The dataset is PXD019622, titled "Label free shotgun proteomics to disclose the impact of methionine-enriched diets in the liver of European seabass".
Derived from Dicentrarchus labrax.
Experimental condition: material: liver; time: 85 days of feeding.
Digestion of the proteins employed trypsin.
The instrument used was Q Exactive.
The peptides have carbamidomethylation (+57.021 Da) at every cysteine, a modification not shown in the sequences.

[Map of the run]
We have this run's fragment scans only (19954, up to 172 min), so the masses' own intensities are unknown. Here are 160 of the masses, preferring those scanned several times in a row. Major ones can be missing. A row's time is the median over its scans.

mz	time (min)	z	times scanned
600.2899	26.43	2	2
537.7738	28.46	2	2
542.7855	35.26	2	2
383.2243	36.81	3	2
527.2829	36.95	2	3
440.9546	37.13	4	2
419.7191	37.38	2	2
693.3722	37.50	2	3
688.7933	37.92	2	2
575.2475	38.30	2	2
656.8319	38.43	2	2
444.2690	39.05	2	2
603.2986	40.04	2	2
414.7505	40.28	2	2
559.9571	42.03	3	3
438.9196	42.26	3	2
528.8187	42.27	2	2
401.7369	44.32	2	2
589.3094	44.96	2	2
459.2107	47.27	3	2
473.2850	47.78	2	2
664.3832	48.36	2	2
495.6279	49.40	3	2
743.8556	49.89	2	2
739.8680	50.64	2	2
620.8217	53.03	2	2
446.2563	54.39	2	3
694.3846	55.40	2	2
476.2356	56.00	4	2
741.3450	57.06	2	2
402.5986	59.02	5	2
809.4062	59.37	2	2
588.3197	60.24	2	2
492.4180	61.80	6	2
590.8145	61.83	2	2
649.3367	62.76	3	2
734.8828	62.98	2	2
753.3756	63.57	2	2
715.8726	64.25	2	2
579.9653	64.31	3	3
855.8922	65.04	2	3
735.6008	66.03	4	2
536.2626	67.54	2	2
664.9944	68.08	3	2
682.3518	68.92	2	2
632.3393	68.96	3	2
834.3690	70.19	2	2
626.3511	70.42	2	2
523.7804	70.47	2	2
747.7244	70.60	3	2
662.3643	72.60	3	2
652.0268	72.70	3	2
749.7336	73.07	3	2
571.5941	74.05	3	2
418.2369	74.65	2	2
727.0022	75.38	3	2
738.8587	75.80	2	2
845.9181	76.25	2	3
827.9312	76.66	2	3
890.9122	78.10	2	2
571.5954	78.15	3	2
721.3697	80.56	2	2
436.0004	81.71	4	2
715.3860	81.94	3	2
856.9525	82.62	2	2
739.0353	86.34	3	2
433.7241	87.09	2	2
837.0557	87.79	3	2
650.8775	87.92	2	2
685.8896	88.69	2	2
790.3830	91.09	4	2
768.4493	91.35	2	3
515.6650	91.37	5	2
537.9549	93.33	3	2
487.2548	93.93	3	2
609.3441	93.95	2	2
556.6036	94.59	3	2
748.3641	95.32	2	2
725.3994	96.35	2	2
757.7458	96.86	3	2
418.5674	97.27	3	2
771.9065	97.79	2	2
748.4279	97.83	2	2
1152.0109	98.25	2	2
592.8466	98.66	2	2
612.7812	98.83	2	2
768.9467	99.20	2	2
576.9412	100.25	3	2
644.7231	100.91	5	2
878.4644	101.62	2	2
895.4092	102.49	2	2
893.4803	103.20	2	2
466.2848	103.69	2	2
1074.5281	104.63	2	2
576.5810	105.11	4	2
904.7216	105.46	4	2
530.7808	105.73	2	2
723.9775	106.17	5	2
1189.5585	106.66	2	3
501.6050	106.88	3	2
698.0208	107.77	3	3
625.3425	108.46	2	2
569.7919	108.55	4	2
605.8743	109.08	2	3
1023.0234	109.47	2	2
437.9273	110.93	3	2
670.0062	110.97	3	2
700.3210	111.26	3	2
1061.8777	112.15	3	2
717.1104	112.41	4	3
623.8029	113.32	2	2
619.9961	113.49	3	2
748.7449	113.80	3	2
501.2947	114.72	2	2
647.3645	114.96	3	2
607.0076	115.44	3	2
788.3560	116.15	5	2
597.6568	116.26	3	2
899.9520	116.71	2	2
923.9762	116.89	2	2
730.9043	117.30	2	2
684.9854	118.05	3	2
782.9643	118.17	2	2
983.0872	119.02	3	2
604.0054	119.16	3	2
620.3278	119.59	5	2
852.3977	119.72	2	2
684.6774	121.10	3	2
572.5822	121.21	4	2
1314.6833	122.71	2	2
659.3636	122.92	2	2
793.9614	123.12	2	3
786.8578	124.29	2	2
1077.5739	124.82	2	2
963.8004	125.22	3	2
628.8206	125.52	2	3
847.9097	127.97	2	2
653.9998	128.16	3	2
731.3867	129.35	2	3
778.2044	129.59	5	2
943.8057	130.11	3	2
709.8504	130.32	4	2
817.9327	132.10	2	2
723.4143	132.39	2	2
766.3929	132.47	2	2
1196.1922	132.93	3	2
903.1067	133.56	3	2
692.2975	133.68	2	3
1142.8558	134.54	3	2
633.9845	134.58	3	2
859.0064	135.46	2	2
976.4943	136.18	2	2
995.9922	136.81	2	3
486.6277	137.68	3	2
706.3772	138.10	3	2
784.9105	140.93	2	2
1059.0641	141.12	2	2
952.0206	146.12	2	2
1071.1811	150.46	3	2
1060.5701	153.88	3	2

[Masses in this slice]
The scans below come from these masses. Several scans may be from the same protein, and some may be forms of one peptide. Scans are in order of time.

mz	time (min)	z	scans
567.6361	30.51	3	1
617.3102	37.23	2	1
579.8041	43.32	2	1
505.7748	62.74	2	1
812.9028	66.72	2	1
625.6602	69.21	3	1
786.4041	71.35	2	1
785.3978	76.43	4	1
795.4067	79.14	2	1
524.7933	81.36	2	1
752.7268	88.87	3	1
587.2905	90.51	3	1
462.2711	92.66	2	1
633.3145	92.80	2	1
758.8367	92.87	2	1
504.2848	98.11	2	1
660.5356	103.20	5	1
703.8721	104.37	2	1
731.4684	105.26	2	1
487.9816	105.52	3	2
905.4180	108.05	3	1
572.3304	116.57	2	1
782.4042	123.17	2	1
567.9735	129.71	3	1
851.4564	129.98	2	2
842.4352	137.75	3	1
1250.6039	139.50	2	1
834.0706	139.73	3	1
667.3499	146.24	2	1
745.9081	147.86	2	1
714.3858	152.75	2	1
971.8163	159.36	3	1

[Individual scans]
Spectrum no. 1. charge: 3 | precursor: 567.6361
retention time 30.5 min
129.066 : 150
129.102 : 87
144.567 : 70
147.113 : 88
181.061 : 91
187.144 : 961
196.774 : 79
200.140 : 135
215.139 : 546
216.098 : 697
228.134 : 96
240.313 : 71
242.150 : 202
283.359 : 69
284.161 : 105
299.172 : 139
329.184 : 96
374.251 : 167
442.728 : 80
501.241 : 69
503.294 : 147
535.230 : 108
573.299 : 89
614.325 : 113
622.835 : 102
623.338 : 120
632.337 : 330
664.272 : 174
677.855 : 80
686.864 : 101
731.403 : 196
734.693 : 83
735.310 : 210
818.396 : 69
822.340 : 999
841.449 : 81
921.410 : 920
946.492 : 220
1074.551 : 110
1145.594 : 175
Peak labels:
| m/z | ion |
|---|---|
| 147.113 | y1 +K |
| 374.251 | y3 +AR |
| 503.294 | y4 +E |
| 632.337 | y5 +E |
| 731.403 | y6 +V |
| 946.492 | y8 +SQ |
| 1074.551 | y9 +Q |
| 1145.594 | y10 +A |
| 573.299 | y10++ |
| 622.835 | y11++ +V |
| 686.864 | y12++ +Q |
| 216.098 | b2 +TN |
| 329.184 | b3 +I |
| 129.102 | y1-H2O |
| 614.325 | y5-H2O |
| 841.449 | y7-H2O |
| 677.855 | y12-H2O++ |
| 299.172 | internal QVA |
| 623.338 | y11++ iso1 |
Top candidate: TNIQVAQSQVEEARK
Assignment confidence: 99%
From: Direct IAP-binding protein with low pI (LOC127362293, A0A8P4G9I4)
Looks chimeric with: TLVSAEEACR/2 at m/z 568.27, with b2 215.139, y4 535.230, y5 664.272, y6 735.310, y7 822.340, y8 921.410

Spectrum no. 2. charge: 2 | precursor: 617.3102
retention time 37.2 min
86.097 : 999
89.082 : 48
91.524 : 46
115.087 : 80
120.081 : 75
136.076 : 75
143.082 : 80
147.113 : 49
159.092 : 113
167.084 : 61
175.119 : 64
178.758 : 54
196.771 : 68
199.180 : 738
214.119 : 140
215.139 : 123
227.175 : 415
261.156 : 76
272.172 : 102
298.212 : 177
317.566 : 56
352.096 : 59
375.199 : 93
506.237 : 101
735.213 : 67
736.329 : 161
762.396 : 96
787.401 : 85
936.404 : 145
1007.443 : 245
Peak labels:
| m/z | ion |
|---|---|
| 147.113 | y1 +K |
| 261.156 | y2 +N |
| 375.199 | y3 +N |
| 506.237 | y4 +M |
| 736.329 | y6 +TE |
| 936.404 | y8 +AE |
| 1007.443 | y9 +A |
| 227.175 | b2 +LL |
| 298.212 | b3 +A |
| 199.180 | a2 |
| 115.087 | internal AA-CO |
| 143.082 | internal AA |
| 86.097 | immonium L/I |
Top candidate: LLAAETEMNNK
Assignment confidence: 99%
From: Kinectin 1 (ktn1, A0A8C4E2Z8)

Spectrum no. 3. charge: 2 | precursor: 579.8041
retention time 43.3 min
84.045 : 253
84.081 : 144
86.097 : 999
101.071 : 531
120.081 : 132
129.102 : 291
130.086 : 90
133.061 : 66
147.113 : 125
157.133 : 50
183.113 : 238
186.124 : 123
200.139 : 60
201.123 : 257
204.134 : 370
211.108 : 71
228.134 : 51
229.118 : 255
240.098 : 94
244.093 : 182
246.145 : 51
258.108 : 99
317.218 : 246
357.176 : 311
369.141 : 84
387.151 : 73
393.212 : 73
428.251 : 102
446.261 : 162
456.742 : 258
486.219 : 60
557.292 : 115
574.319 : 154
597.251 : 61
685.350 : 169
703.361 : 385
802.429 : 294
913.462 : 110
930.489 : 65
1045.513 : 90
Peak labels: no ion series assigned
Top candidate: unidentified

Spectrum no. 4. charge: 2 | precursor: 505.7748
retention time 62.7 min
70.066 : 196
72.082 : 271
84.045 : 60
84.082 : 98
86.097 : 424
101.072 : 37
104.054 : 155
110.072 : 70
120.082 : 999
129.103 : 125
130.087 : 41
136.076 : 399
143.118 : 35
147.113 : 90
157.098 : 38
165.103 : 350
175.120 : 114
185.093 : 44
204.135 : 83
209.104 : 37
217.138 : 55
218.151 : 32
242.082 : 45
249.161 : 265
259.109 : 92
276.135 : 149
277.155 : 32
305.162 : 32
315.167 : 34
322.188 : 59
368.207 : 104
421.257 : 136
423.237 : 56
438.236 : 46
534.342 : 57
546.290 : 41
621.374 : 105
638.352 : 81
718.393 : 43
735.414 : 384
Peak labels:
| m/z | ion |
|---|---|
| 175.120 | y1 +R |
| 322.188 | y2 +F |
| 421.257 | y3 +V |
| 534.342 | y4 +I |
| 621.374 | y5 +S |
| 735.414 | y6 +N |
| 276.135 | b2 +FQ |
| 305.162 | y2-NH3 |
| 718.393 | y6-NH3 |
| 423.237 | y7-H2O++ |
| 259.109 | b2-NH3 |
| 315.167 | internal NSI |
| 72.082 | immonium V |
| 84.045 | immonium Q-NH3 |
| 86.097 | immonium L/I |
| 101.072 | immonium Q |
| 120.082 | immonium F |
Top candidate: FQNSIVFR
Assignment confidence: 99%
From: Inositol oxygenase (miox, A0A8C4IKG6)

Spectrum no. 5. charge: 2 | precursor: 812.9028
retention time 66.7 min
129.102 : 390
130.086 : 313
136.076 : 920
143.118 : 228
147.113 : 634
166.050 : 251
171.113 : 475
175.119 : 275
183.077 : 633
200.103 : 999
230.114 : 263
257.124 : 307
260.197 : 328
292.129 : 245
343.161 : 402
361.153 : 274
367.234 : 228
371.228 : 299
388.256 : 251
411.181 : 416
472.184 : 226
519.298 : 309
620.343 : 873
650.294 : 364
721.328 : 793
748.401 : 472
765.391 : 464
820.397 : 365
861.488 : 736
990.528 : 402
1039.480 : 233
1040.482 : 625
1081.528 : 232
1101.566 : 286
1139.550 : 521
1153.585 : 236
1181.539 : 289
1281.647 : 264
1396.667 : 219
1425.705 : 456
Peak labels:
| m/z | ion |
|---|---|
| 147.113 | y1 +K |
| 260.197 | y2 +I |
| 388.256 | y3 +Q |
| 519.298 | y4 +M |
| 620.343 | y5 +T |
| 748.401 | y6 +Q |
| 861.488 | y7 +L |
| 990.528 | y8 +E |
| 1281.647 | y10 +YQ |
| 1425.705 | y12 +GS |
| 200.103 | b2 +AQ |
| 257.124 | b3 +G |
| 129.102 | y1-H2O |
| 130.086 | y1-NH3 |
| 371.228 | y3-NH3 |
| 1101.566 | y9-NH3 |
| 183.077 | b2-NH3 |
| 230.114 | internal QT |
| 292.129 | internal YQ |
| 361.153 | internal QTM |
| 136.076 | immonium Y |
Top candidate: AQGSYQELQTMQIK
Assignment confidence: 99%
From: Kinectin 1 (ktn1, A0A8C4E2Z8)

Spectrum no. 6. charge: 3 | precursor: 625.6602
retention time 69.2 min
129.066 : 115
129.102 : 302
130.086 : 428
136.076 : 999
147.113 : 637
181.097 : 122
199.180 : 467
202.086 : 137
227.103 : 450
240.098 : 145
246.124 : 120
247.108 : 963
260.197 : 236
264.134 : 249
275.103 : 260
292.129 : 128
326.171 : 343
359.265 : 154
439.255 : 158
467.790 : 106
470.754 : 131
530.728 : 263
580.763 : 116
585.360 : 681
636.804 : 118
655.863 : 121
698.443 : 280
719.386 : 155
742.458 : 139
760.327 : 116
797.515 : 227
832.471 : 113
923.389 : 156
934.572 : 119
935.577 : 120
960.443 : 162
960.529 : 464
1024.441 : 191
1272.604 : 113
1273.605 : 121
Peak labels:
| m/z | ion |
|---|---|
| 147.113 | y1 +K |
| 260.197 | y2 +I |
| 359.265 | y3 +V |
| 585.360 | y5 +PE |
| 698.443 | y6 +I |
| 797.515 | y7 +V |
| 934.572 | y8 +H |
| 467.790 | y8++ |
| 292.129 | b2 +QY |
| 129.102 | y1-H2O |
| 130.086 | y1-NH3 |
| 719.386 | y12-NH3++ |
| 275.103 | b2-NH3 |
| 760.327 | b6-H2O |
| 923.389 | b7-H2O |
| 530.728 | b8-H2O++ |
| 1272.604 | b10-H2O |
| 636.804 | b10-H2O++ |
| 264.134 | a2 |
| 227.103 | internal PE |
| 326.171 | internal PEV |
| 439.255 | internal VIPE |
| 136.076 | immonium Y |
| 935.577 | y8 iso1 |
| 1273.605 | b10-H2O iso1 |
Top candidate: QYEQQTYHVIPEVIK
Assignment confidence: 99%
From: Eukaryotic translation initiation factor 3 subunit L (EIF3L, A0A8C4ETX0)

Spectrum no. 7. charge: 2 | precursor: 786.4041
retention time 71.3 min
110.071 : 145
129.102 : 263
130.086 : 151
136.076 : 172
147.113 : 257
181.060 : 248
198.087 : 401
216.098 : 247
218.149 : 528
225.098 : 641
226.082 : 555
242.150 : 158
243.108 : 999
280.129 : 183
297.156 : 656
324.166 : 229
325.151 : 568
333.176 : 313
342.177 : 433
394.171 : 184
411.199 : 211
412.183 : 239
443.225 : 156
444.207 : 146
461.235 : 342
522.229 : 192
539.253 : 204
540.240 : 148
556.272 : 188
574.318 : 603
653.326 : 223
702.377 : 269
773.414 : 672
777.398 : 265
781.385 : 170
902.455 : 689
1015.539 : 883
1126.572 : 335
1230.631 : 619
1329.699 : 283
Peak labels:
| m/z | ion |
|---|---|
| 147.113 | y1 +K |
| 218.149 | y2 +A |
| 333.176 | y3 +D |
| 461.235 | y4 +Q |
| 574.318 | y5 +L |
| 702.377 | y6 +Q |
| 773.414 | y7 +A |
| 902.455 | y8 +E |
| 1015.539 | y9 +L |
| 1230.631 | y11 +SQ |
| 1329.699 | y12 +V |
| 243.108 | b2 +QN |
| 342.177 | b3 +V |
| 129.102 | y1-H2O |
| 130.086 | y1-NH3 |
| 443.225 | y4-H2O |
| 444.207 | y4-NH3 |
| 1126.572 | y10-NH3 |
| 225.098 | b2-H2O |
| 226.082 | b2-NH3 |
| 324.166 | b3-H2O |
| 325.151 | b3-NH3 |
| 411.199 | b4-H2O |
| 412.183 | b4-NH3 |
| 539.253 | b5-H2O |
| 540.240 | b5-NH3 |
| 653.326 | b6-NH3 |
| 781.385 | b7-H2O |
| 777.398 | parent-H2O++ |
| 198.087 | internal SQ-H2O |
| 216.098 | internal SQ |
| 242.150 | internal QL |
Top candidate: QNVSQLEAQLQDAK
Assignment confidence: 99%
From: Kinectin 1 (ktn1, A0A8C4E2Z8)

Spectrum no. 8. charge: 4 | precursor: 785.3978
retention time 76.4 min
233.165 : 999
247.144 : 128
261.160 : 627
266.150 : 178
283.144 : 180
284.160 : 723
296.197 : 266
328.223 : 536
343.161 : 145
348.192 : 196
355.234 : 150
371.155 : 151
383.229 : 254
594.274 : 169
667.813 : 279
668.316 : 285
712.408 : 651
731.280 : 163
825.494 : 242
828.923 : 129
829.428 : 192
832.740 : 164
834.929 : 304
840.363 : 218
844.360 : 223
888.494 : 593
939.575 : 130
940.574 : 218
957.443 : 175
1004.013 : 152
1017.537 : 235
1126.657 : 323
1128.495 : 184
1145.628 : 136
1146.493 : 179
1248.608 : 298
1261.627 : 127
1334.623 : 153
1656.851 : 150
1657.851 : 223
Peak labels:
| m/z | ion |
|---|---|
| 888.494 | y7 |
| 1145.628 | y9 +KE |
| 1656.851 | y13 |
| 828.923 | y13++ |
| 1004.013 | y16++ +NVH |
| 1248.608 | y20++ |
| 832.740 | y20+++ |
| 261.160 | b2 +FL |
| 348.192 | b3 +S |
| 1017.537 | b9 |
| 233.165 | a2 |
| 266.150 | internal SPV-H2O |
| 284.160 | internal SPV |
| 296.197 | internal PVV |
| 383.229 | internal SPVV |
| 829.428 | y13++ iso1 |
| 1657.851 | y13 iso1 |
Top candidate: FLSPVVPNYDNVHPNYHKEPFQQQLK
Assignment confidence: 90%
From: Eukaryotic translation initiation factor 3 subunit L (EIF3L, A0A8C4ETX0)

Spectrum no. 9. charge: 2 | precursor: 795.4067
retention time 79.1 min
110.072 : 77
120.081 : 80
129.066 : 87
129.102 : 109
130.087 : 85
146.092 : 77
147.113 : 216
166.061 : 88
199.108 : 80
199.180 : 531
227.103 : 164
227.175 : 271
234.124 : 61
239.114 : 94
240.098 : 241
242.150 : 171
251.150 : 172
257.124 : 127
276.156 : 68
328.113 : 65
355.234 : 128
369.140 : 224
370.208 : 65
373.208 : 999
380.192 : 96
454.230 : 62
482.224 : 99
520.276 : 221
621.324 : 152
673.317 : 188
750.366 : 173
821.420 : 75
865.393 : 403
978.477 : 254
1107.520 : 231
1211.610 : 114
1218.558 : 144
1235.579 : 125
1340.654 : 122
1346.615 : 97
Peak labels:
| m/z | ion |
|---|---|
| 147.113 | y1 +K |
| 276.156 | y2 +E |
| 373.208 | y3 +P |
| 520.276 | y4 +F |
| 621.324 | y5 +T |
| 750.366 | y6 +E |
| 865.393 | y7 +D |
| 978.477 | y8 +I |
| 1107.520 | y9 +E |
| 1235.579 | y10 +Q |
| 227.175 | b2 +IL |
| 355.234 | b3 +Q |
| 129.102 | y1-H2O |
| 130.087 | y1-NH3 |
| 1218.558 | y10-NH3 |
| 1346.615 | y11-NH3 |
| 673.317 | y11-H2O++ |
| 199.180 | a2 |
| 199.108 | internal PE-CO |
| 227.103 | internal PE |
| 242.150 | internal LQ |
| 257.124 | internal QQ |
| 370.208 | internal LQQ |
| 120.081 | immonium F |
Top candidate: ILQQEIDETFPEK
Assignment confidence: 99%
From: unspecific monooxygenase (LOC127377913, A0A8C4GY36)

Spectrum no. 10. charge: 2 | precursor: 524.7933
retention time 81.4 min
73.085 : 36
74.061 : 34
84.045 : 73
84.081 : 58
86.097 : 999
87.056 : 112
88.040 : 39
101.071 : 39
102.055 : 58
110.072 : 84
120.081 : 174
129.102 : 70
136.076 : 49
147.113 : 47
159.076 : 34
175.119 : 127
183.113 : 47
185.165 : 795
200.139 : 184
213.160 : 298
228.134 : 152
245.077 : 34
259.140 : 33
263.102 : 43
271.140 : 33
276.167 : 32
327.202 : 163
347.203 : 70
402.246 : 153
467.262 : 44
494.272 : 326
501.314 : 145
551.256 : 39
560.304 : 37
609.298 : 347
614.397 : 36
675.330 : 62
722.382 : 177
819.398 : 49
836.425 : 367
Peak labels:
| m/z | ion |
|---|---|
| 175.119 | y1 +R |
| 276.167 | y2 +T |
| 347.203 | y3 +A |
| 494.272 | y4 +F |
| 609.298 | y5 +D |
| 722.382 | y6 +I |
| 836.425 | y7 +N |
| 213.160 | b2 +VL |
| 327.202 | b3 +N |
| 259.140 | y2-NH3 |
| 819.398 | y7-NH3 |
| 185.165 | a2 |
| 200.139 | internal LN-CO |
| 228.134 | internal LN |
| 263.102 | internal DF |
| 74.061 | immonium T |
| 86.097 | immonium L/I |
| 87.056 | immonium N |
| 88.040 | immonium D |
| 120.081 | immonium F |
Top candidate: VLNIDFATR
Assignment confidence: 99%
From: Cellular retinoic acid-binding protein 1 (A0A8C4E8R6)

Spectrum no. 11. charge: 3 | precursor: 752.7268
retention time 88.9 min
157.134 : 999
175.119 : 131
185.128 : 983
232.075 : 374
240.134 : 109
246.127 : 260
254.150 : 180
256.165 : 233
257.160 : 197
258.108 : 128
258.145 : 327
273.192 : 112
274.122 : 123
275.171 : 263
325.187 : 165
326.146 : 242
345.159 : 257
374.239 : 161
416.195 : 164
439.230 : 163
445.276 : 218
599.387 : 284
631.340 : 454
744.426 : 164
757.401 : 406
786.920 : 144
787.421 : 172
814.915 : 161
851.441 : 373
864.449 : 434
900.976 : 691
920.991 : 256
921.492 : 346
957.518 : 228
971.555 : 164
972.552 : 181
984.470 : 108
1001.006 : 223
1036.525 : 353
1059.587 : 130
Peak labels:
| m/z | ion |
|---|---|
| 275.171 | y2 +QK |
| 374.239 | y3 +V |
| 445.276 | y4 +A |
| 631.340 | y6 +GE |
| 744.426 | y7 +I |
| 757.401 | y13++ |
| 814.915 | y14++ +D |
| 864.449 | y15++ +V |
| 920.991 | y16++ +I |
| 1001.006 | y17++ +C |
| 1036.525 | y18++ +A |
| 185.128 | b2 +AL |
| 256.165 | b3 +A |
| 416.195 | b4 +C |
| 257.160 | y2-H2O |
| 258.145 | y2-NH3 |
| 157.134 | a2 |
| 232.075 | internal AC |
| 246.127 | internal CI-CO |
| 258.108 | internal EQ |
| 274.122 | internal CI |
| 345.159 | internal LAC |
| 921.492 | y16++ iso1 |
Top candidate: ALACIVDIRDEQQIGEAVQK
Assignment confidence: 99%
From: Hydroxysteroid dehydrogenase-like protein 2 (LOC127367653, A0A8P4KP60)

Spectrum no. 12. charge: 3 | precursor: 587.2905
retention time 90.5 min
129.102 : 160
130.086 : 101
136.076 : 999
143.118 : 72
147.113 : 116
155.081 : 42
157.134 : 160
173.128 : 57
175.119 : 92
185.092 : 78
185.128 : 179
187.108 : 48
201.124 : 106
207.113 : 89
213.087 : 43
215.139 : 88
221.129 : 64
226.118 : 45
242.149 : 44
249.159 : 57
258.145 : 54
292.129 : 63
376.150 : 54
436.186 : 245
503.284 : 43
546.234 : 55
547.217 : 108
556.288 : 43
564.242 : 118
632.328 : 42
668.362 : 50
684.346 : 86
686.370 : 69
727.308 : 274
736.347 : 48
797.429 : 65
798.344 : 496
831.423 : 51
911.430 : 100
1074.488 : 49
Peak labels:
| m/z | ion |
|---|---|
| 147.113 | y1 +K |
| 436.186 | y3 +CE |
| 564.242 | y4 +Q |
| 727.308 | y5 +Y |
| 798.344 | y6 +A |
| 911.430 | y7 +L |
| 1074.488 | y8 +Y |
| 185.128 | b2 +LA |
| 686.370 | b7 |
| 129.102 | y1-H2O |
| 130.086 | y1-NH3 |
| 258.145 | y2-H2O |
| 546.234 | y4-H2O |
| 547.217 | y4-NH3 |
| 668.362 | b7-H2O |
| 831.423 | b8-H2O |
| 157.134 | a2 |
| 215.139 | internal LT |
| 292.129 | internal YQ |
| 136.076 | immonium Y |
Top candidate: LALTSAEYLAYQCEK
Assignment confidence: 99%
From: Vacuolar proton pump subunit B (atp6v1ba, A0A8C4F1U3)

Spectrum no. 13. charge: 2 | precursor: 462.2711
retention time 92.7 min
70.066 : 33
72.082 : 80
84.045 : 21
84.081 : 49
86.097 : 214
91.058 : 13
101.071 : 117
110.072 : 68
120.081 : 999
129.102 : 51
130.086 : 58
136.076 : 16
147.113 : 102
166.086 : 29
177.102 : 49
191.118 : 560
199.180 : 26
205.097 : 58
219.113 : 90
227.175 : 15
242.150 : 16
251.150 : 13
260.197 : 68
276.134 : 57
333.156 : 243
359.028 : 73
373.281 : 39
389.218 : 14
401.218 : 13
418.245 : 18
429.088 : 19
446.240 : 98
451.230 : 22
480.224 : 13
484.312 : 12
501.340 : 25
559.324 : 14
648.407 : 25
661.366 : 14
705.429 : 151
Peak labels:
| m/z | ion |
|---|---|
| 147.113 | y1 +K |
| 260.197 | y2 +I |
| 373.281 | y3 +I |
| 501.340 | y4 +Q |
| 648.407 | y5 +F |
| 705.429 | y6 +G |
| 219.113 | b2 +AF |
| 276.134 | b3 +G |
| 129.102 | y1-H2O |
| 130.086 | y1-NH3 |
| 484.312 | y4-NH3 |
| 191.118 | a2 |
| 177.102 | internal FG-CO |
| 199.180 | internal II-CO |
| 205.097 | internal FG |
| 227.175 | internal II |
| 242.150 | internal QI |
| 333.156 | internal GFQ |
| 389.218 | internal FQI |
| 446.240 | internal GFQI |
| 480.224 | internal FGFQ |
| 84.045 | immonium Q-NH3 |
| 84.081 | immonium K-NH3 |
| 86.097 | immonium L/I |
| 101.071 | immonium Q |
| 120.081 | immonium F |
Top candidate: AFGFQIIK
Assignment confidence: 99%
From: Peptidase M20 domain containing 1, tandem duplicate 2 (A0A8P4FW48)

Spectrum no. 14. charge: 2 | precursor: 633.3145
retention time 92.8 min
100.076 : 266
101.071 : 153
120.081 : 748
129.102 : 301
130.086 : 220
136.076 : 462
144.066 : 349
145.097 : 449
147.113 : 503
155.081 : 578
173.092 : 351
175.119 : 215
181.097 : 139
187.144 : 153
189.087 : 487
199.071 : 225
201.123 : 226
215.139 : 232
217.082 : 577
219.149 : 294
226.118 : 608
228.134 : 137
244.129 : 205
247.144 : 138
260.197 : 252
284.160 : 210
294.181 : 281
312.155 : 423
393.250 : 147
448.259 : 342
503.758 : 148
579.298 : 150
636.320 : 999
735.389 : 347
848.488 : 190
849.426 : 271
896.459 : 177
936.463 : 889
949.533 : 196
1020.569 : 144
Peak labels:
| m/z | ion |
|---|---|
| 147.113 | y1 +K |
| 260.197 | y2 +L |
| 448.259 | y4 +GM |
| 579.298 | y5 +M |
| 636.320 | y6 +G |
| 735.389 | y7 +V |
| 849.426 | y8 +N |
| 936.463 | y9 +S |
| 217.082 | b2 +DT |
| 129.102 | y1-H2O |
| 130.086 | y1-NH3 |
| 199.071 | b2-H2O |
| 312.155 | b3-H2O |
| 189.087 | a2 |
| 187.144 | internal TI-CO |
| 201.123 | internal IS |
| 215.139 | internal TI |
Top candidate: DTISNVGMGMLK
Assignment confidence: 99%
From: Alkylglycerone-phosphate synthase (agps, A0A8P4K9Y8)
Looks chimeric with: ATAATDLNLVFK/2 at m/z 632.35, with b2 173.092, b3 244.129, y2 294.181, y3 393.250, y7 848.488, y8 949.533, y9 1020.569

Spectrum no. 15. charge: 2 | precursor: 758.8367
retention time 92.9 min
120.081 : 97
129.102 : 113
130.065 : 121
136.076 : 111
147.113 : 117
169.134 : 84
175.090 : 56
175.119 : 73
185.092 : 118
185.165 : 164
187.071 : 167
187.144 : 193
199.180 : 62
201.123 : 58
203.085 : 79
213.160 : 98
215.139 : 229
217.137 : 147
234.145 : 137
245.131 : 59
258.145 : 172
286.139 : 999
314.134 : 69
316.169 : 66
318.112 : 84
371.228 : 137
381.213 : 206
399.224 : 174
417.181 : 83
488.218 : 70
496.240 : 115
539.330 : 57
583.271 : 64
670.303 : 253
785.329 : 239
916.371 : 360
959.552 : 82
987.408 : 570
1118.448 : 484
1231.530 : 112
Peak labels:
| m/z | ion |
|---|---|
| 147.113 | y1 +K |
| 234.145 | y2 +S |
| 381.213 | y3 +F |
| 496.240 | y4 +D |
| 583.271 | y5 +S |
| 670.303 | y6 +S |
| 785.329 | y7 +D |
| 916.371 | y8 +M |
| 987.408 | y9 +A |
| 1118.448 | y10 +M |
| 1231.530 | y11 +I |
| 187.071 | b2 +AD |
| 286.139 | b3 +V |
| 399.224 | b4 +I |
| 129.102 | y1-H2O |
| 258.145 | a3 |
| 371.228 | a4 |
| 175.090 | internal MA-CO |
| 185.165 | internal VI-CO |
| 203.085 | internal MA |
| 213.160 | internal VI |
| 217.137 | internal IM-CO |
| 245.131 | internal IM |
| 316.169 | internal IMA |
| 318.112 | internal AMD |
| 120.081 | immonium F |
Top candidate: ADVIMAMDSSDFSK
Assignment confidence: 99%
From: Hydroxysteroid dehydrogenase-like protein 2 (LOC127367653, A0A8P4KP60)

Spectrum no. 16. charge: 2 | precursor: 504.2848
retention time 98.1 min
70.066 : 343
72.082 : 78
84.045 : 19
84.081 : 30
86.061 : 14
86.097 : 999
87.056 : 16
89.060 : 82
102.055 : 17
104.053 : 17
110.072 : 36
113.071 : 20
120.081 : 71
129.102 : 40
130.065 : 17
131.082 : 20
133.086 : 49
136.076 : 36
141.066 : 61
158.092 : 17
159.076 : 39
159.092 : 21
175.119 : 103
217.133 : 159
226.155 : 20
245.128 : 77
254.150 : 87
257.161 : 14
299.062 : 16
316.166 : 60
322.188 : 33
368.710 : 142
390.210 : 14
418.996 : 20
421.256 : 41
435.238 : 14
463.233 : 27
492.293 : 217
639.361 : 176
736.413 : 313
Peak labels:
| m/z | ion |
|---|---|
| 175.119 | y1 +R |
| 421.256 | y3 +FV |
| 492.293 | y4 +A |
| 639.361 | y5 +F |
| 736.413 | y6 +P |
| 368.710 | y6++ |
| 159.076 | b2 +GT |
| 158.092 | y1-NH3 |
| 257.161 | y2-NH3 |
| 141.066 | b2-H2O |
| 254.150 | b3-H2O |
| 131.082 | a2 |
| 217.133 | internal PF-CO |
| 245.128 | internal PF |
| 316.166 | internal PFA |
| 463.233 | internal PFAF |
| 70.066 | immonium P |
| 72.082 | immonium V |
| 86.097 | immonium L/I |
| 120.081 | immonium F |
Top candidate: GTIPFAFVR
Assignment confidence: 90%
From: Serine/arginine-rich splicing factor 9 (srsf9, A0A8P4KL54)

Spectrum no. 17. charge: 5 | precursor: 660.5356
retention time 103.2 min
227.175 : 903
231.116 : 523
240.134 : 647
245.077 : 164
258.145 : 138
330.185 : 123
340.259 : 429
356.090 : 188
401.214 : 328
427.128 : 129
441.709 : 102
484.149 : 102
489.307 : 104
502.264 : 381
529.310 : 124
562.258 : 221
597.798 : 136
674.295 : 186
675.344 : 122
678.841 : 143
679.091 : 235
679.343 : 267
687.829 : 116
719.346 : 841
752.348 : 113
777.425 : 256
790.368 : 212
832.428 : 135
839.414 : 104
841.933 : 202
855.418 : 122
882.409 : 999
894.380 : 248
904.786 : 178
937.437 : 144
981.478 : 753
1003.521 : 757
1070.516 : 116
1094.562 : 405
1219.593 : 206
Peak labels:
| m/z | ion |
|---|---|
| 401.214 | y3 +PER |
| 529.310 | y4 +K |
| 777.425 | y6 +TF |
| 1003.521 | y8 +PE |
| 502.264 | y8++ |
| 1219.593 | y10 +SE |
| 839.414 | y20+++ |
| 904.786 | y22+++ +PV |
| 258.145 | b3 +GTV |
| 240.134 | b3-H2O |
| 330.185 | internal VVM |
Top candidate: GTVVMVPVYTLHRDPDLWSEPETFKPER
Assignment confidence: 90%
From: unspecific monooxygenase (LOC127377913, A0A8C4GY36)

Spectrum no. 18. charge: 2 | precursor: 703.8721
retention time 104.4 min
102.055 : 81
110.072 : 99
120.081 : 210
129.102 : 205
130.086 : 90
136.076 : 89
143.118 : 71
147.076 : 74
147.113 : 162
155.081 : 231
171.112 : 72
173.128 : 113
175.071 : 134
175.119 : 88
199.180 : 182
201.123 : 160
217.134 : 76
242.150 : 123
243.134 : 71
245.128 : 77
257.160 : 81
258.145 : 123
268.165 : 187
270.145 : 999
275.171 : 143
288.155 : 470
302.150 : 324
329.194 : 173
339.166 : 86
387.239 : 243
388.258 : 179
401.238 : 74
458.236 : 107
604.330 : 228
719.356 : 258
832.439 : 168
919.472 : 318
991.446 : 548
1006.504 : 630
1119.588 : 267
Peak labels:
| m/z | ion |
|---|---|
| 147.113 | y1 +K |
| 275.171 | y2 +Q |
| 388.258 | y3 +L |
| 604.330 | y5 +SE |
| 719.356 | y6 +D |
| 832.439 | y7 +L |
| 919.472 | y8 +S |
| 1006.504 | y9 +S |
| 1119.588 | y10 +L |
| 175.071 | b2 +SS |
| 288.155 | b3 +I |
| 401.238 | b4 +L |
| 129.102 | y1-H2O |
| 130.086 | y1-NH3 |
| 257.160 | y2-H2O |
| 258.145 | y2-NH3 |
| 270.145 | b3-H2O |
| 147.076 | a2 |
| 173.128 | internal SI-CO |
| 201.123 | internal SI |
| 242.150 | internal LQ |
| 243.134 | internal EL |
| 102.055 | immonium E |
Top candidate: SSILSSLDSELQK
Assignment confidence: 99%
From: Kinesin-like protein (LOC127361604, A0A8C4HBH8)

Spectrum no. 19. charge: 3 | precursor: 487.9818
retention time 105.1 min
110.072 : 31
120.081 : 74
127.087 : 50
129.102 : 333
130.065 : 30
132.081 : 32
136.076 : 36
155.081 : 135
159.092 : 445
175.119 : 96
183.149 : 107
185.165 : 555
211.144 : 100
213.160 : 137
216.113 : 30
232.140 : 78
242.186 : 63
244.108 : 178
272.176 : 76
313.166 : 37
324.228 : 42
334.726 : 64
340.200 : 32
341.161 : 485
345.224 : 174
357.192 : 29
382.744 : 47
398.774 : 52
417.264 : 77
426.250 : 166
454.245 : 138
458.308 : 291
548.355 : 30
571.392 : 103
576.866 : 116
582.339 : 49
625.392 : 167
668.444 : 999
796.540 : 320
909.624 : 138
Peak labels:
| m/z | ion |
|---|---|
| 175.119 | y1 +R |
| 232.140 | y2 +G |
| 345.224 | y3 +I |
| 458.308 | y4 +I |
| 571.392 | y5 +I |
| 668.444 | y6 +P |
| 334.726 | y6++ |
| 796.540 | y7 +K |
| 398.774 | y7++ |
| 909.624 | y8 +I |
| 548.355 | y9++ +W |
| 576.866 | y10++ +G |
| 625.392 | y11++ +P |
| 417.264 | y11+++ |
| 213.160 | b2 +LV |
| 185.165 | a2 |
| 127.087 | internal PG-CO |
| 155.081 | internal PG |
| 183.149 | internal PI-CO |
| 211.144 | internal PI |
| 216.113 | internal GW-CO |
| 242.186 | internal IK |
| 244.108 | internal GW |
| 324.228 | internal PII |
| 341.161 | internal PGW |
| 357.192 | internal GWI |
| 454.245 | internal PGWI |
| 582.339 | internal PGWIK |
| 159.092 | immonium W |
Top candidate: LVPGWIKPIIIGR
Assignment confidence: 99%
From: Isocitrate dehydrogenase [NADP] (idh1, A0A8C4IYQ0)

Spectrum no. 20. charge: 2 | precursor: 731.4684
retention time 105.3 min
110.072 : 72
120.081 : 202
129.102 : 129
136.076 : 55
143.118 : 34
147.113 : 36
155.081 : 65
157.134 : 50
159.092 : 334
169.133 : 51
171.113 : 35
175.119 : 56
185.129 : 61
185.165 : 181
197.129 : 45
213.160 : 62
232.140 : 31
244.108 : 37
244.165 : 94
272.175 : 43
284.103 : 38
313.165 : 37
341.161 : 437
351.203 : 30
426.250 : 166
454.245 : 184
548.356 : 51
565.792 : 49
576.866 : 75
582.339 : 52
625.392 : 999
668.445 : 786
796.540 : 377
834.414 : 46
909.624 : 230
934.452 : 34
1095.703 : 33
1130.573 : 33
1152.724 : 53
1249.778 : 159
Same neutral mass as scan 19, at another charge and at about the same time. Shared peaks include that scan's y1, y2, y6, y7, y8, y9++, y10++ and y11++.
Peak labels:
| m/z | ion |
|---|---|
| 175.119 | y1 +R |
| 232.140 | y2 +G |
| 668.445 | y6 |
| 796.540 | y7 +K |
| 909.624 | y8 +I |
| 1095.703 | y9 +W |
| 548.356 | y9++ |
| 1152.724 | y10 +G |
| 576.866 | y10++ |
| 1249.778 | y11 +P |
| 625.392 | y11++ |
| 213.160 | b2 +LV |
| 185.165 | a2 |
| 143.118 | internal IG-CO |
| 155.081 | internal PG |
| 169.133 | internal VP-CO |
| 171.113 | internal IG |
| 197.129 | internal VP |
| 244.108 | internal GW |
| 341.161 | internal PGW |
| 454.245 | internal PGWI |
| 582.339 | internal PGWIK |
| 159.092 | immonium W |
Top candidate: LVPGWIKPIIIGR
Assignment confidence: 99%
From: Isocitrate dehydrogenase [NADP] (idh1, A0A8C4IYQ0)

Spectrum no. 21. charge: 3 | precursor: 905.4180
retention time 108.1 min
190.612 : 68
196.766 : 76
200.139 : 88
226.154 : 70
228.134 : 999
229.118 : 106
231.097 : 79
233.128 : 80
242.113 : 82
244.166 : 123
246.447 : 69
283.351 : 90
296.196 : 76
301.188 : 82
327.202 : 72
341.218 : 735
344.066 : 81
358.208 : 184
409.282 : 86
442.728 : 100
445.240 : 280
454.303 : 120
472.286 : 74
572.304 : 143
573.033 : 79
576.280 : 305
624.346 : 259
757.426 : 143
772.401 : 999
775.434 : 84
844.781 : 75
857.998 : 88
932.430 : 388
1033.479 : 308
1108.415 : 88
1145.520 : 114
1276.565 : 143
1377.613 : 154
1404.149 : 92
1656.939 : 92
Peak labels:
| m/z | ion |
|---|---|
| 244.166 | y2 +PK |
| 301.188 | y3 +G |
| 358.208 | y4 +G |
| 445.240 | y5 +S |
| 576.280 | y6 +M |
| 772.401 | y8 +PV |
| 932.430 | y9 +C |
| 1033.479 | y10 +T |
| 1276.565 | y12 +DQ |
| 1377.613 | y13 +T |
| 228.134 | b2 +IN |
| 341.218 | b3 +L |
| 454.303 | b4 +I |
| 775.434 | b7 +YGT |
| 226.154 | y2-H2O |
| 757.426 | b7-H2O |
| 200.139 | a2 |
Top candidate: INLIYGTISDSCTDQTCPVMSGGPK
Assignment confidence: 99%
From: MOB kinase activator 3A (mob3a, A0A8P4GDQ3)

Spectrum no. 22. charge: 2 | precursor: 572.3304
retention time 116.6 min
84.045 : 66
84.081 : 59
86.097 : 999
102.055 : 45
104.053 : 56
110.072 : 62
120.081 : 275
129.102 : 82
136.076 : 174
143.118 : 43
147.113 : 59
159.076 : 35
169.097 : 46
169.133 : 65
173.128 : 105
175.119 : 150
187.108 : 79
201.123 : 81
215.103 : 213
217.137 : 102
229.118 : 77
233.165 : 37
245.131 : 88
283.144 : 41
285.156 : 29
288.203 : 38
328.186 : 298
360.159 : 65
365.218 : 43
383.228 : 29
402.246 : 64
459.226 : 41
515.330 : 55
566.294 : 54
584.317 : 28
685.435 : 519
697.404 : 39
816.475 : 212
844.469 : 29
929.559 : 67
Peak labels:
| m/z | ion |
|---|---|
| 175.119 | y1 +R |
| 288.203 | y2 +L |
| 402.246 | y3 +N |
| 515.330 | y4 +I |
| 685.435 | y6 +LG |
| 816.475 | y7 +M |
| 929.559 | y8 +L |
| 215.103 | b2 +VD |
| 328.186 | b3 +L |
| 459.226 | b4 +M |
| 187.108 | a2 |
| 201.123 | internal DL-CO |
| 217.137 | internal LM-CO |
| 229.118 | internal DL |
| 245.131 | internal LM |
| 285.156 | internal GIN |
| 360.159 | internal DLM |
| 86.097 | immonium L/I |
| 104.053 | immonium M |
Top candidate: VDLMLGINLR
Assignment confidence: 99%
From: Hydroxysteroid dehydrogenase-like protein 2 (LOC127367653, A0A8P4KP60)

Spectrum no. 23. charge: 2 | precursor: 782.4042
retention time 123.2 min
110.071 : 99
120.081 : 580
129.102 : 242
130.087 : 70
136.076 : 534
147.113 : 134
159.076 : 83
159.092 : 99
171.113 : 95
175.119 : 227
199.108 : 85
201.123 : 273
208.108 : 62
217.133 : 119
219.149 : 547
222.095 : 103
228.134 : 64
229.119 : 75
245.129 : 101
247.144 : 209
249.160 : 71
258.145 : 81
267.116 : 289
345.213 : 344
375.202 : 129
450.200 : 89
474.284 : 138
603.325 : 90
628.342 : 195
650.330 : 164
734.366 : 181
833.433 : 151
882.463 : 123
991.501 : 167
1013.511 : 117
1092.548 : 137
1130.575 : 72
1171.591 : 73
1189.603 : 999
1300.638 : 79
Peak labels:
| m/z | ion |
|---|---|
| 175.119 | y1 +R |
| 474.284 | y3 +WL |
| 603.325 | y4 +E |
| 734.366 | y5 +M |
| 833.433 | y6 +V |
| 991.501 | y8 +GT |
| 1092.548 | y9 +T |
| 1189.603 | y10 +P |
| 247.144 | b2 +FV |
| 375.202 | b3 +Q |
| 1171.591 | y10-H2O |
| 1300.638 | y11-NH3 |
| 650.330 | y11-H2O++ |
| 219.149 | a2 |
| 159.076 | internal TG |
| 171.113 | internal PT-CO |
| 199.108 | internal PT |
| 201.123 | internal TV |
| 228.134 | internal VQ |
| 258.145 | internal GTV |
| 120.081 | immonium F |
| 159.092 | immonium W |
Top candidate: FVQPTGTVMEWLR
Assignment confidence: 99%
From: Phospholipase B-like (plbd2, A0A8C4H9W6)

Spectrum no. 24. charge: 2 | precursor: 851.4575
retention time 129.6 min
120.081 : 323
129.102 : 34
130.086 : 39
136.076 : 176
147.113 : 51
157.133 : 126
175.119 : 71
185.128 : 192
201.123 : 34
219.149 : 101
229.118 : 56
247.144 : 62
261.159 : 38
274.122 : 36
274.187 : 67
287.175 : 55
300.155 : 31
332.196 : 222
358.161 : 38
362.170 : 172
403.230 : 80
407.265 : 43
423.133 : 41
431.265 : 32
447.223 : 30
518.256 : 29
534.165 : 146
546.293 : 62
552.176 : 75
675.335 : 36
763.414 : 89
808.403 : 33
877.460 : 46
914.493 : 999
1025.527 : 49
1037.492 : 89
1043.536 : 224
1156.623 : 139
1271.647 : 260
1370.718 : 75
Peak labels:
| m/z | ion |
|---|---|
| 175.119 | y1 +R |
| 274.187 | y2 +V |
| 403.230 | y3 +E |
| 518.256 | y4 +D |
| 914.493 | y8 |
| 1043.536 | y9 +E |
| 1156.623 | y10 +L |
| 1271.647 | y11 +D |
| 1370.718 | y12 +V |
| 185.128 | b2 +AI |
| 332.196 | b3 +F |
| 431.265 | b4 +V |
| 546.293 | b5 +D |
| 1025.527 | y9-H2O |
| 157.133 | a2 |
| 201.123 | internal DL-CO |
| 219.149 | internal FV-CO |
| 229.118 | internal DL |
| 247.144 | internal FV |
| 261.159 | internal IF |
| 358.161 | internal DLE |
| 362.170 | internal FVD |
| 120.081 | immonium F |
Top candidate: AIFVDLEPSVIDEVR
Assignment confidence: 99%
From: Tubulin alpha chain (LOC127378933, A0A8C4IV72)

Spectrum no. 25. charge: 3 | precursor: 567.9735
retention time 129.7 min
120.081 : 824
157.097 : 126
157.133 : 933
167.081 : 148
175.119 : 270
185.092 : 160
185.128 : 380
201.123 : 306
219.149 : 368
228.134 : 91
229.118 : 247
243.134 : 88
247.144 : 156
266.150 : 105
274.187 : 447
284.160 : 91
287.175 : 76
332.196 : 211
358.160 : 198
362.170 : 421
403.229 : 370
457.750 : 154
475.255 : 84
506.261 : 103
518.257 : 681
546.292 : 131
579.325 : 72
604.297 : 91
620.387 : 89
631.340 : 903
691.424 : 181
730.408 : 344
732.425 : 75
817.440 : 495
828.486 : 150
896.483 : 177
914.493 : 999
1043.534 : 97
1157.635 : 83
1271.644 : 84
The same neutral mass as scan 24, in a different charge state and at about the same time. The peaks in common include that scan's b5, y1, y2, y3, y4, y8, y9 and y11.
Peak labels:
| m/z | ion |
|---|---|
| 175.119 | y1 +R |
| 274.187 | y2 +V |
| 403.229 | y3 +E |
| 518.257 | y4 +D |
| 631.340 | y5 +I |
| 730.408 | y6 +V |
| 817.440 | y7 +S |
| 914.493 | y8 +P |
| 457.750 | y8++ |
| 1043.534 | y9 +E |
| 1271.644 | y11 +DL |
| 185.128 | b2 +AI |
| 332.196 | b3 +F |
| 546.292 | b5 +VD |
| 896.483 | y8-H2O |
| 157.133 | a2 |
| 157.097 | internal PS-CO |
| 167.081 | internal PS-H2O |
| 185.092 | internal PS |
| 201.123 | internal DL-CO |
| 219.149 | internal FV-CO |
| 229.118 | internal DL |
| 243.134 | internal LE |
| 247.144 | internal FV |
| 266.150 | internal PSV-H2O |
| 284.160 | internal PSV |
| 358.160 | internal DLE |
| 362.170 | internal FVD |
| 475.255 | internal IFVD |
| 120.081 | immonium F |
Top candidate: AIFVDLEPSVIDEVR
Assignment confidence: 99%
From: Tubulin alpha chain (LOC127378933, A0A8C4IV72)

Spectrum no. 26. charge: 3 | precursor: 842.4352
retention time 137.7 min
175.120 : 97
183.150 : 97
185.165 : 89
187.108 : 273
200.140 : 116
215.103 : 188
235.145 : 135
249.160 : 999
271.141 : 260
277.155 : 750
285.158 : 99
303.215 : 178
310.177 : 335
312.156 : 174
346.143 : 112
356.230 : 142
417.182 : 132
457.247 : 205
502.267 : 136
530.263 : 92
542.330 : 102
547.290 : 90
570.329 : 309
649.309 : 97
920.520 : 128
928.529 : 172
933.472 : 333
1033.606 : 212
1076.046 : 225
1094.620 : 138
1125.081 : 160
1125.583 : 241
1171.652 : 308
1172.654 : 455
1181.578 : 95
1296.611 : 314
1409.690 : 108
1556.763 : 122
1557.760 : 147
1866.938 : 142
Peak labels:
| m/z | ion |
|---|---|
| 310.177 | y2 +YK |
| 457.247 | y3 +F |
| 570.329 | y4 +L |
| 933.472 | y15++ |
| 1125.081 | y19++ |
| 277.155 | b2 +IY |
| 547.290 | b5 +VGN |
| 1181.578 | y9-NH3 |
| 530.263 | b5-NH3 |
| 249.160 | a2 |
| 271.141 | internal VGN |
| 285.158 | internal GNL |
| 312.156 | internal PVD |
| 1125.583 | y19++ iso1 |
Top candidate: IYVGNLPVDVQERDIEDLFYK
Assignment confidence: 90%
From: Serine/arginine-rich splicing factor 9 (srsf9, A0A8P4KL54)

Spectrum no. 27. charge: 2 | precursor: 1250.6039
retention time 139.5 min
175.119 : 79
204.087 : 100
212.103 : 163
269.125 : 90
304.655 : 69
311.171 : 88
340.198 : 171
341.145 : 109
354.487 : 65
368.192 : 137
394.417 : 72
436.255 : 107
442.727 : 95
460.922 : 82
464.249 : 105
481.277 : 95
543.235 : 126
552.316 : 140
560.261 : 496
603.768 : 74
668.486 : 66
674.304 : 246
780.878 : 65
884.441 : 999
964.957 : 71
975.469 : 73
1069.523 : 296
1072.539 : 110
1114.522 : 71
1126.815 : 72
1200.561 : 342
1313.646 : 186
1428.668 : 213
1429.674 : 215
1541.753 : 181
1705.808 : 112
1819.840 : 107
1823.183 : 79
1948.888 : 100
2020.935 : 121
Peak labels:
| m/z | ion |
|---|---|
| 175.119 | y1 +R |
| 560.261 | y4 +PQC |
| 674.304 | y5 +N |
| 884.441 | y7 +PI |
| 1069.523 | y9 +GQ |
| 1200.561 | y10 +M |
| 1313.646 | y11 +I |
| 1428.668 | y12 +D |
| 1541.753 | y13 +L |
| 1819.840 | y15 +DY |
| 1948.888 | y16 +E |
| 269.125 | b3 +GPN |
| 368.192 | b4 +V |
| 481.277 | b5 +L |
| 552.316 | b6 +A |
| 1072.539 | b10 |
| 543.235 | y4-NH3 |
| 464.249 | b5-NH3 |
| 340.198 | a4 |
| 212.103 | internal PN |
| 311.171 | internal PNV |
| 1429.674 | y12 iso1 |
Top candidate: GPNVLAEDYLDIMGQPINPQCR
Assignment confidence: 99%
From: Vacuolar proton pump subunit B (atp6v1ba, A0A8C4F1U3)

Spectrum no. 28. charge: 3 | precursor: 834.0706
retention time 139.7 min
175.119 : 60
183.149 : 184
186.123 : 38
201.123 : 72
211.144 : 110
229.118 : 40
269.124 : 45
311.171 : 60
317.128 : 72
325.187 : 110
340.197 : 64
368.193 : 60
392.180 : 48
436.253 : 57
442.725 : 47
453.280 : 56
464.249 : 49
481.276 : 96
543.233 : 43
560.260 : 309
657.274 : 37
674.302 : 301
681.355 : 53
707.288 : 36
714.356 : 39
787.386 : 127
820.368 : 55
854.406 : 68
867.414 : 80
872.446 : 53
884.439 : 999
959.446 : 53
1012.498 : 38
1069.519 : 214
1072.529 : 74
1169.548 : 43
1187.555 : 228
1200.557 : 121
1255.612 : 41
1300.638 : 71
Same neutral mass as scan 27, at another charge and at about the same time. The peaks in common include that scan's b5, b10, y1, y4, y5, y7, y9 and y10.
Peak labels:
| m/z | ion |
|---|---|
| 175.119 | y1 +R |
| 560.260 | y4 +PQC |
| 674.302 | y5 +N |
| 787.386 | y6 +I |
| 884.439 | y7 +P |
| 442.725 | y7++ |
| 1012.498 | y8 +Q |
| 1069.519 | y9 +G |
| 1200.557 | y10 +M |
| 269.124 | b3 +GPN |
| 368.193 | b4 +V |
| 481.276 | b5 +L |
| 681.355 | b7 +AE |
| 959.446 | b9 +DY |
| 1072.529 | b10 +L |
| 1187.555 | b11 +D |
| 1300.638 | b12 +I |
| 543.233 | y4-NH3 |
| 657.274 | y5-NH3 |
| 867.414 | y7-NH3 |
| 464.249 | b5-NH3 |
| 1169.548 | b11-H2O |
| 340.197 | a4 |
| 453.280 | a5 |
| 183.149 | internal PI-CO |
| 201.123 | internal LD-CO |
| 211.144 | internal PI |
| 229.118 | internal LD |
| 311.171 | internal PNV |
| 317.128 | internal MGQ |
| 325.187 | internal PIN |
| 392.180 | internal DYL |
Top candidate: GPNVLAEDYLDIMGQPINPQCR
Assignment confidence: 99%
From: Vacuolar proton pump subunit B (atp6v1ba, A0A8C4F1U3)

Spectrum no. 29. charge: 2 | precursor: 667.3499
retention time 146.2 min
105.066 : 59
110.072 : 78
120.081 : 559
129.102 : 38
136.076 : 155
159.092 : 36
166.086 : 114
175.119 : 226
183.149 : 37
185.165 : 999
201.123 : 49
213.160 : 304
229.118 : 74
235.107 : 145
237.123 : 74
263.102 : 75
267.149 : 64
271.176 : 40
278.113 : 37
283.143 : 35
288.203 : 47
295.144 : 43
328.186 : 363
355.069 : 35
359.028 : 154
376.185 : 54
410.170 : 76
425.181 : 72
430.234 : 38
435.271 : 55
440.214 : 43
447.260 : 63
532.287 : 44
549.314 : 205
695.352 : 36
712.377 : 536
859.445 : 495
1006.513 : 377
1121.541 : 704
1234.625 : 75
Peak labels:
| m/z | ion |
|---|---|
| 175.119 | y1 +R |
| 288.203 | y2 +L |
| 435.271 | y3 +F |
| 549.314 | y4 +N |
| 712.377 | y5 +Y |
| 859.445 | y6 +F |
| 1006.513 | y7 +F |
| 1121.541 | y8 +D |
| 1234.625 | y9 +L |
| 213.160 | b2 +VL |
| 328.186 | b3 +D |
| 271.176 | y2-NH3 |
| 532.287 | y4-NH3 |
| 695.352 | y5-NH3 |
| 185.165 | a2 |
| 201.123 | internal LD-CO |
| 229.118 | internal LD |
| 235.107 | internal DF-CO |
| 263.102 | internal DF |
| 267.149 | internal FF-CO |
| 278.113 | internal YN |
| 295.144 | internal FF |
| 376.185 | internal LDF |
| 410.170 | internal DFF |
| 425.181 | internal FYN |
| 120.081 | immonium F |
| 136.076 | immonium Y |
Top candidate: VLDFFYNFLR
Assignment confidence: 99%
From: unspecific monooxygenase (LOC127377913, A0A8C4GY36)

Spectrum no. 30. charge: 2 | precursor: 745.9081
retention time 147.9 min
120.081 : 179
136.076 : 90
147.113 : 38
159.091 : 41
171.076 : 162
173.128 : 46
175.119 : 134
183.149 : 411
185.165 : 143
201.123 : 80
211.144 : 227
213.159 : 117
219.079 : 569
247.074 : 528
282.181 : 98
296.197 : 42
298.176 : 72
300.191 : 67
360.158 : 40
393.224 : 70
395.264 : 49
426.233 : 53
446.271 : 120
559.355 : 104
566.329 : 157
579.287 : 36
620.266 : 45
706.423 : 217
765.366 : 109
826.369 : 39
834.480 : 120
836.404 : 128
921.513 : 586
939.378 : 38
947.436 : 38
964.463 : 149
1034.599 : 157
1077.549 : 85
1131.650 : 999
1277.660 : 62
Peak labels:
| m/z | ion |
|---|---|
| 175.119 | y1 +R |
| 446.271 | y4 +SAL |
| 559.355 | y5 +I |
| 706.423 | y6 +F |
| 834.480 | y7 +Q |
| 921.513 | y8 +S |
| 1034.599 | y9 +L |
| 1131.650 | y10 +P |
| 566.329 | y10++ |
| 247.074 | b2 +DM |
| 360.158 | b3 +I |
| 219.079 | a2 |
| 173.128 | internal LS-CO |
| 183.149 | internal IP-CO |
| 201.123 | internal LS |
| 211.144 | internal IP |
| 298.176 | internal PLS |
| 426.233 | internal PLSQ |
| 120.081 | immonium F |
Top candidate: DMIPLSQFISALR
Assignment confidence: 99%
From: glutaminase (LOC127376777, A0A8C4INE8)

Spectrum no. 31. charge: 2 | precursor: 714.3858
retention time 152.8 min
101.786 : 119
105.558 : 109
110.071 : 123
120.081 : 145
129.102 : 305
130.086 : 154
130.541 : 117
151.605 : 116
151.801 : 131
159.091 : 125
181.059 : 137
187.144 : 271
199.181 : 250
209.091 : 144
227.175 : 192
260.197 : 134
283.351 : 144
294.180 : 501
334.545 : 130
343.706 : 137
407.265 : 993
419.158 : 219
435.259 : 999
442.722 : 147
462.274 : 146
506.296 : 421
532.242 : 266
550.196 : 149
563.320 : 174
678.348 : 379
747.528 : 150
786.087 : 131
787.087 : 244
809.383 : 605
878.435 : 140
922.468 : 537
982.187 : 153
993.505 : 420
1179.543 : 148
Peak labels:
| m/z | ion |
|---|---|
| 260.197 | y2 +IK |
| 462.274 | y4 +AM |
| 563.320 | y5 +T |
| 678.348 | y6 +D |
| 809.383 | y7 +M |
| 922.468 | y8 +I |
| 993.505 | y9 +A |
| 209.091 | b2 +(-17.03)-QP |
| 435.259 | b4 +LL |
| 506.296 | b5 +A |
| 129.102 | y1-H2O |
| 130.086 | y1-NH3 |
| 294.180 | a3 |
| 407.265 | a4 |
| 199.181 | internal LL-CO |
| 227.175 | internal LL |
| 419.158 | internal MDTA |
Top candidate: (-17.03)-QPLLAIMDTAMIK
Assignment confidence: 99%
From: unspecific monooxygenase (LOC127377913, A0A8C4GY36)

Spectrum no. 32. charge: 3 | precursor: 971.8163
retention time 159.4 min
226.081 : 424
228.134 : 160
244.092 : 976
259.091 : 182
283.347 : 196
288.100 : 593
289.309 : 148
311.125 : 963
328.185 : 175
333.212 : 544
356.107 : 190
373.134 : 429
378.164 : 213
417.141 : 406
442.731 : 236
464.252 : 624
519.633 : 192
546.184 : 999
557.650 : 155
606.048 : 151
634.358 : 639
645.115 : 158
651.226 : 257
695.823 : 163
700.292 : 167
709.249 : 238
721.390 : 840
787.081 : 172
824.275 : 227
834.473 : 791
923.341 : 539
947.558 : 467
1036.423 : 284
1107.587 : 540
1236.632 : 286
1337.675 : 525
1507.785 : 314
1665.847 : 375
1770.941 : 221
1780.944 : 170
Peak labels: no ion series assigned
Top candidate: no confident match

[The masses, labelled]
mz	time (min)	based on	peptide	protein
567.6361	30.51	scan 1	TNIQVAQSQVEEARK	Direct IAP-binding protein with low pI (A0A8P4G9I4)
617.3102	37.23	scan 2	LLAAETEMNNK	ktn1
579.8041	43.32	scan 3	unknown	-
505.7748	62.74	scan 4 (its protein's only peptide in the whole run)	FQNSIVFR	miox (rests on one peptide)
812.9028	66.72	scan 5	AQGSYQELQTMQIK	ktn1
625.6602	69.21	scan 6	QYEQQTYHVIPEVIK	EIF3L
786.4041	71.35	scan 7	QNVSQLEAQLQDAK	ktn1
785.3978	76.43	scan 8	FLSPVVPNYDNVHPNYHKEPFQQQLK	EIF3L
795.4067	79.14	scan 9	ILQQEIDETFPEK	unspecific monooxygenase (A0A8C4GY36)
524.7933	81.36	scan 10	VLNIDFATR	Cellular retinoic acid-binding protein 1 (A0A8C4E8R6)
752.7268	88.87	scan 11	ALACIVDIRDEQQIGEAVQK	Hydroxysteroid dehydrogenase-like protein 2 (A0A8P4KP60)
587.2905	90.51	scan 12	LALTSAEYLAYQCEK	atp6v1ba
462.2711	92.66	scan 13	AFGFQIIK	Peptidase M20 domain containing 1, tandem duplicate 2 (A0A8P4FW48)
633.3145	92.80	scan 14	DTISNVGMGMLK	agps
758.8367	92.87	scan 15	ADVIMAMDSSDFSK	Hydroxysteroid dehydrogenase-like protein 2 (A0A8P4KP60)
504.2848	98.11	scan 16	GTIPFAFVR	srsf9
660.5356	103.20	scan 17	GTVVMVPVYTLHRDPDLWSEPETFKPER	unspecific monooxygenase (A0A8C4GY36)
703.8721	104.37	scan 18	SSILSSLDSELQK	Kinesin-like protein (A0A8C4HBH8)
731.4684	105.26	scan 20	LVPGWIKPIIIGR	idh1
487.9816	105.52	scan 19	LVPGWIKPIIIGR	idh1
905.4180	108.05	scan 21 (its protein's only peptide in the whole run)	INLIYGTISDSCTDQTCPVMSGGPK	mob3a (rests on one peptide)
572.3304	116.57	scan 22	VDLMLGINLR	Hydroxysteroid dehydrogenase-like protein 2 (A0A8P4KP60)
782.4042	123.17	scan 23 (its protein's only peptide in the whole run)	FVQPTGTVMEWLR	plbd2 (rests on one peptide)
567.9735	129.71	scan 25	AIFVDLEPSVIDEVR	Tubulin alpha chain (A0A8C4IV72)
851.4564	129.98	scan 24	AIFVDLEPSVIDEVR	Tubulin alpha chain (A0A8C4IV72)
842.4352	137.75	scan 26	IYVGNLPVDVQERDIEDLFYK	srsf9
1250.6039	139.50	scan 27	GPNVLAEDYLDIMGQPINPQCR	atp6v1ba
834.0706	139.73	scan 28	GPNVLAEDYLDIMGQPINPQCR	atp6v1ba
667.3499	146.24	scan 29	VLDFFYNFLR	unspecific monooxygenase (A0A8C4GY36)
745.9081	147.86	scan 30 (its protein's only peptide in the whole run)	DMIPLSQFISALR	glutaminase (A0A8C4INE8) (rests on one peptide)
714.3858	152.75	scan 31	(-17.03)-QPLLAIMDTAMIK	unspecific monooxygenase (A0A8C4GY36)
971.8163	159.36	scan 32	unknown	-

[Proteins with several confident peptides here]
- Scans 2, 5 and 7: 3 peptides of Kinectin 1 (ktn1, A0A8C4E2Z8). These scans cover residues 436-449, 527-540 and 571-581 of its 1274 residues.
- Scans 6 and 8: 2 peptides of Eukaryotic translation initiation factor 3 subunit L (EIF3L, A0A8C4ETX0). These scans cover residues 39-53 and 420-445 of its 577 residues.
- Scans 9, 17, 29 and 31: 4 peptides of unspecific monooxygenase (LOC127377913, A0A8C4GY36). These scans cover residues 82-94, 253-262, 342-354 and 403-430 of its 517 residues.
- Scans 11, 15 and 22: 3 peptides of Hydroxysteroid dehydrogenase-like protein 2 (LOC127367653, A0A8P4KP60). These scans cover residues 71-90, 121-130 and 361-374 of its 415 residues.
- Scans 12, 27 and 28: 2 peptides of Vacuolar proton pump subunit B (atp6v1ba, A0A8C4F1U3). These scans cover residues 133-154 and 268-282 of its 503 residues.
- Scans 16 and 26: 2 peptides of Serine/arginine-rich splicing factor 9 (srsf9, A0A8P4KL54). These scans cover residues 6-26 and 40-48 of its 266 residues.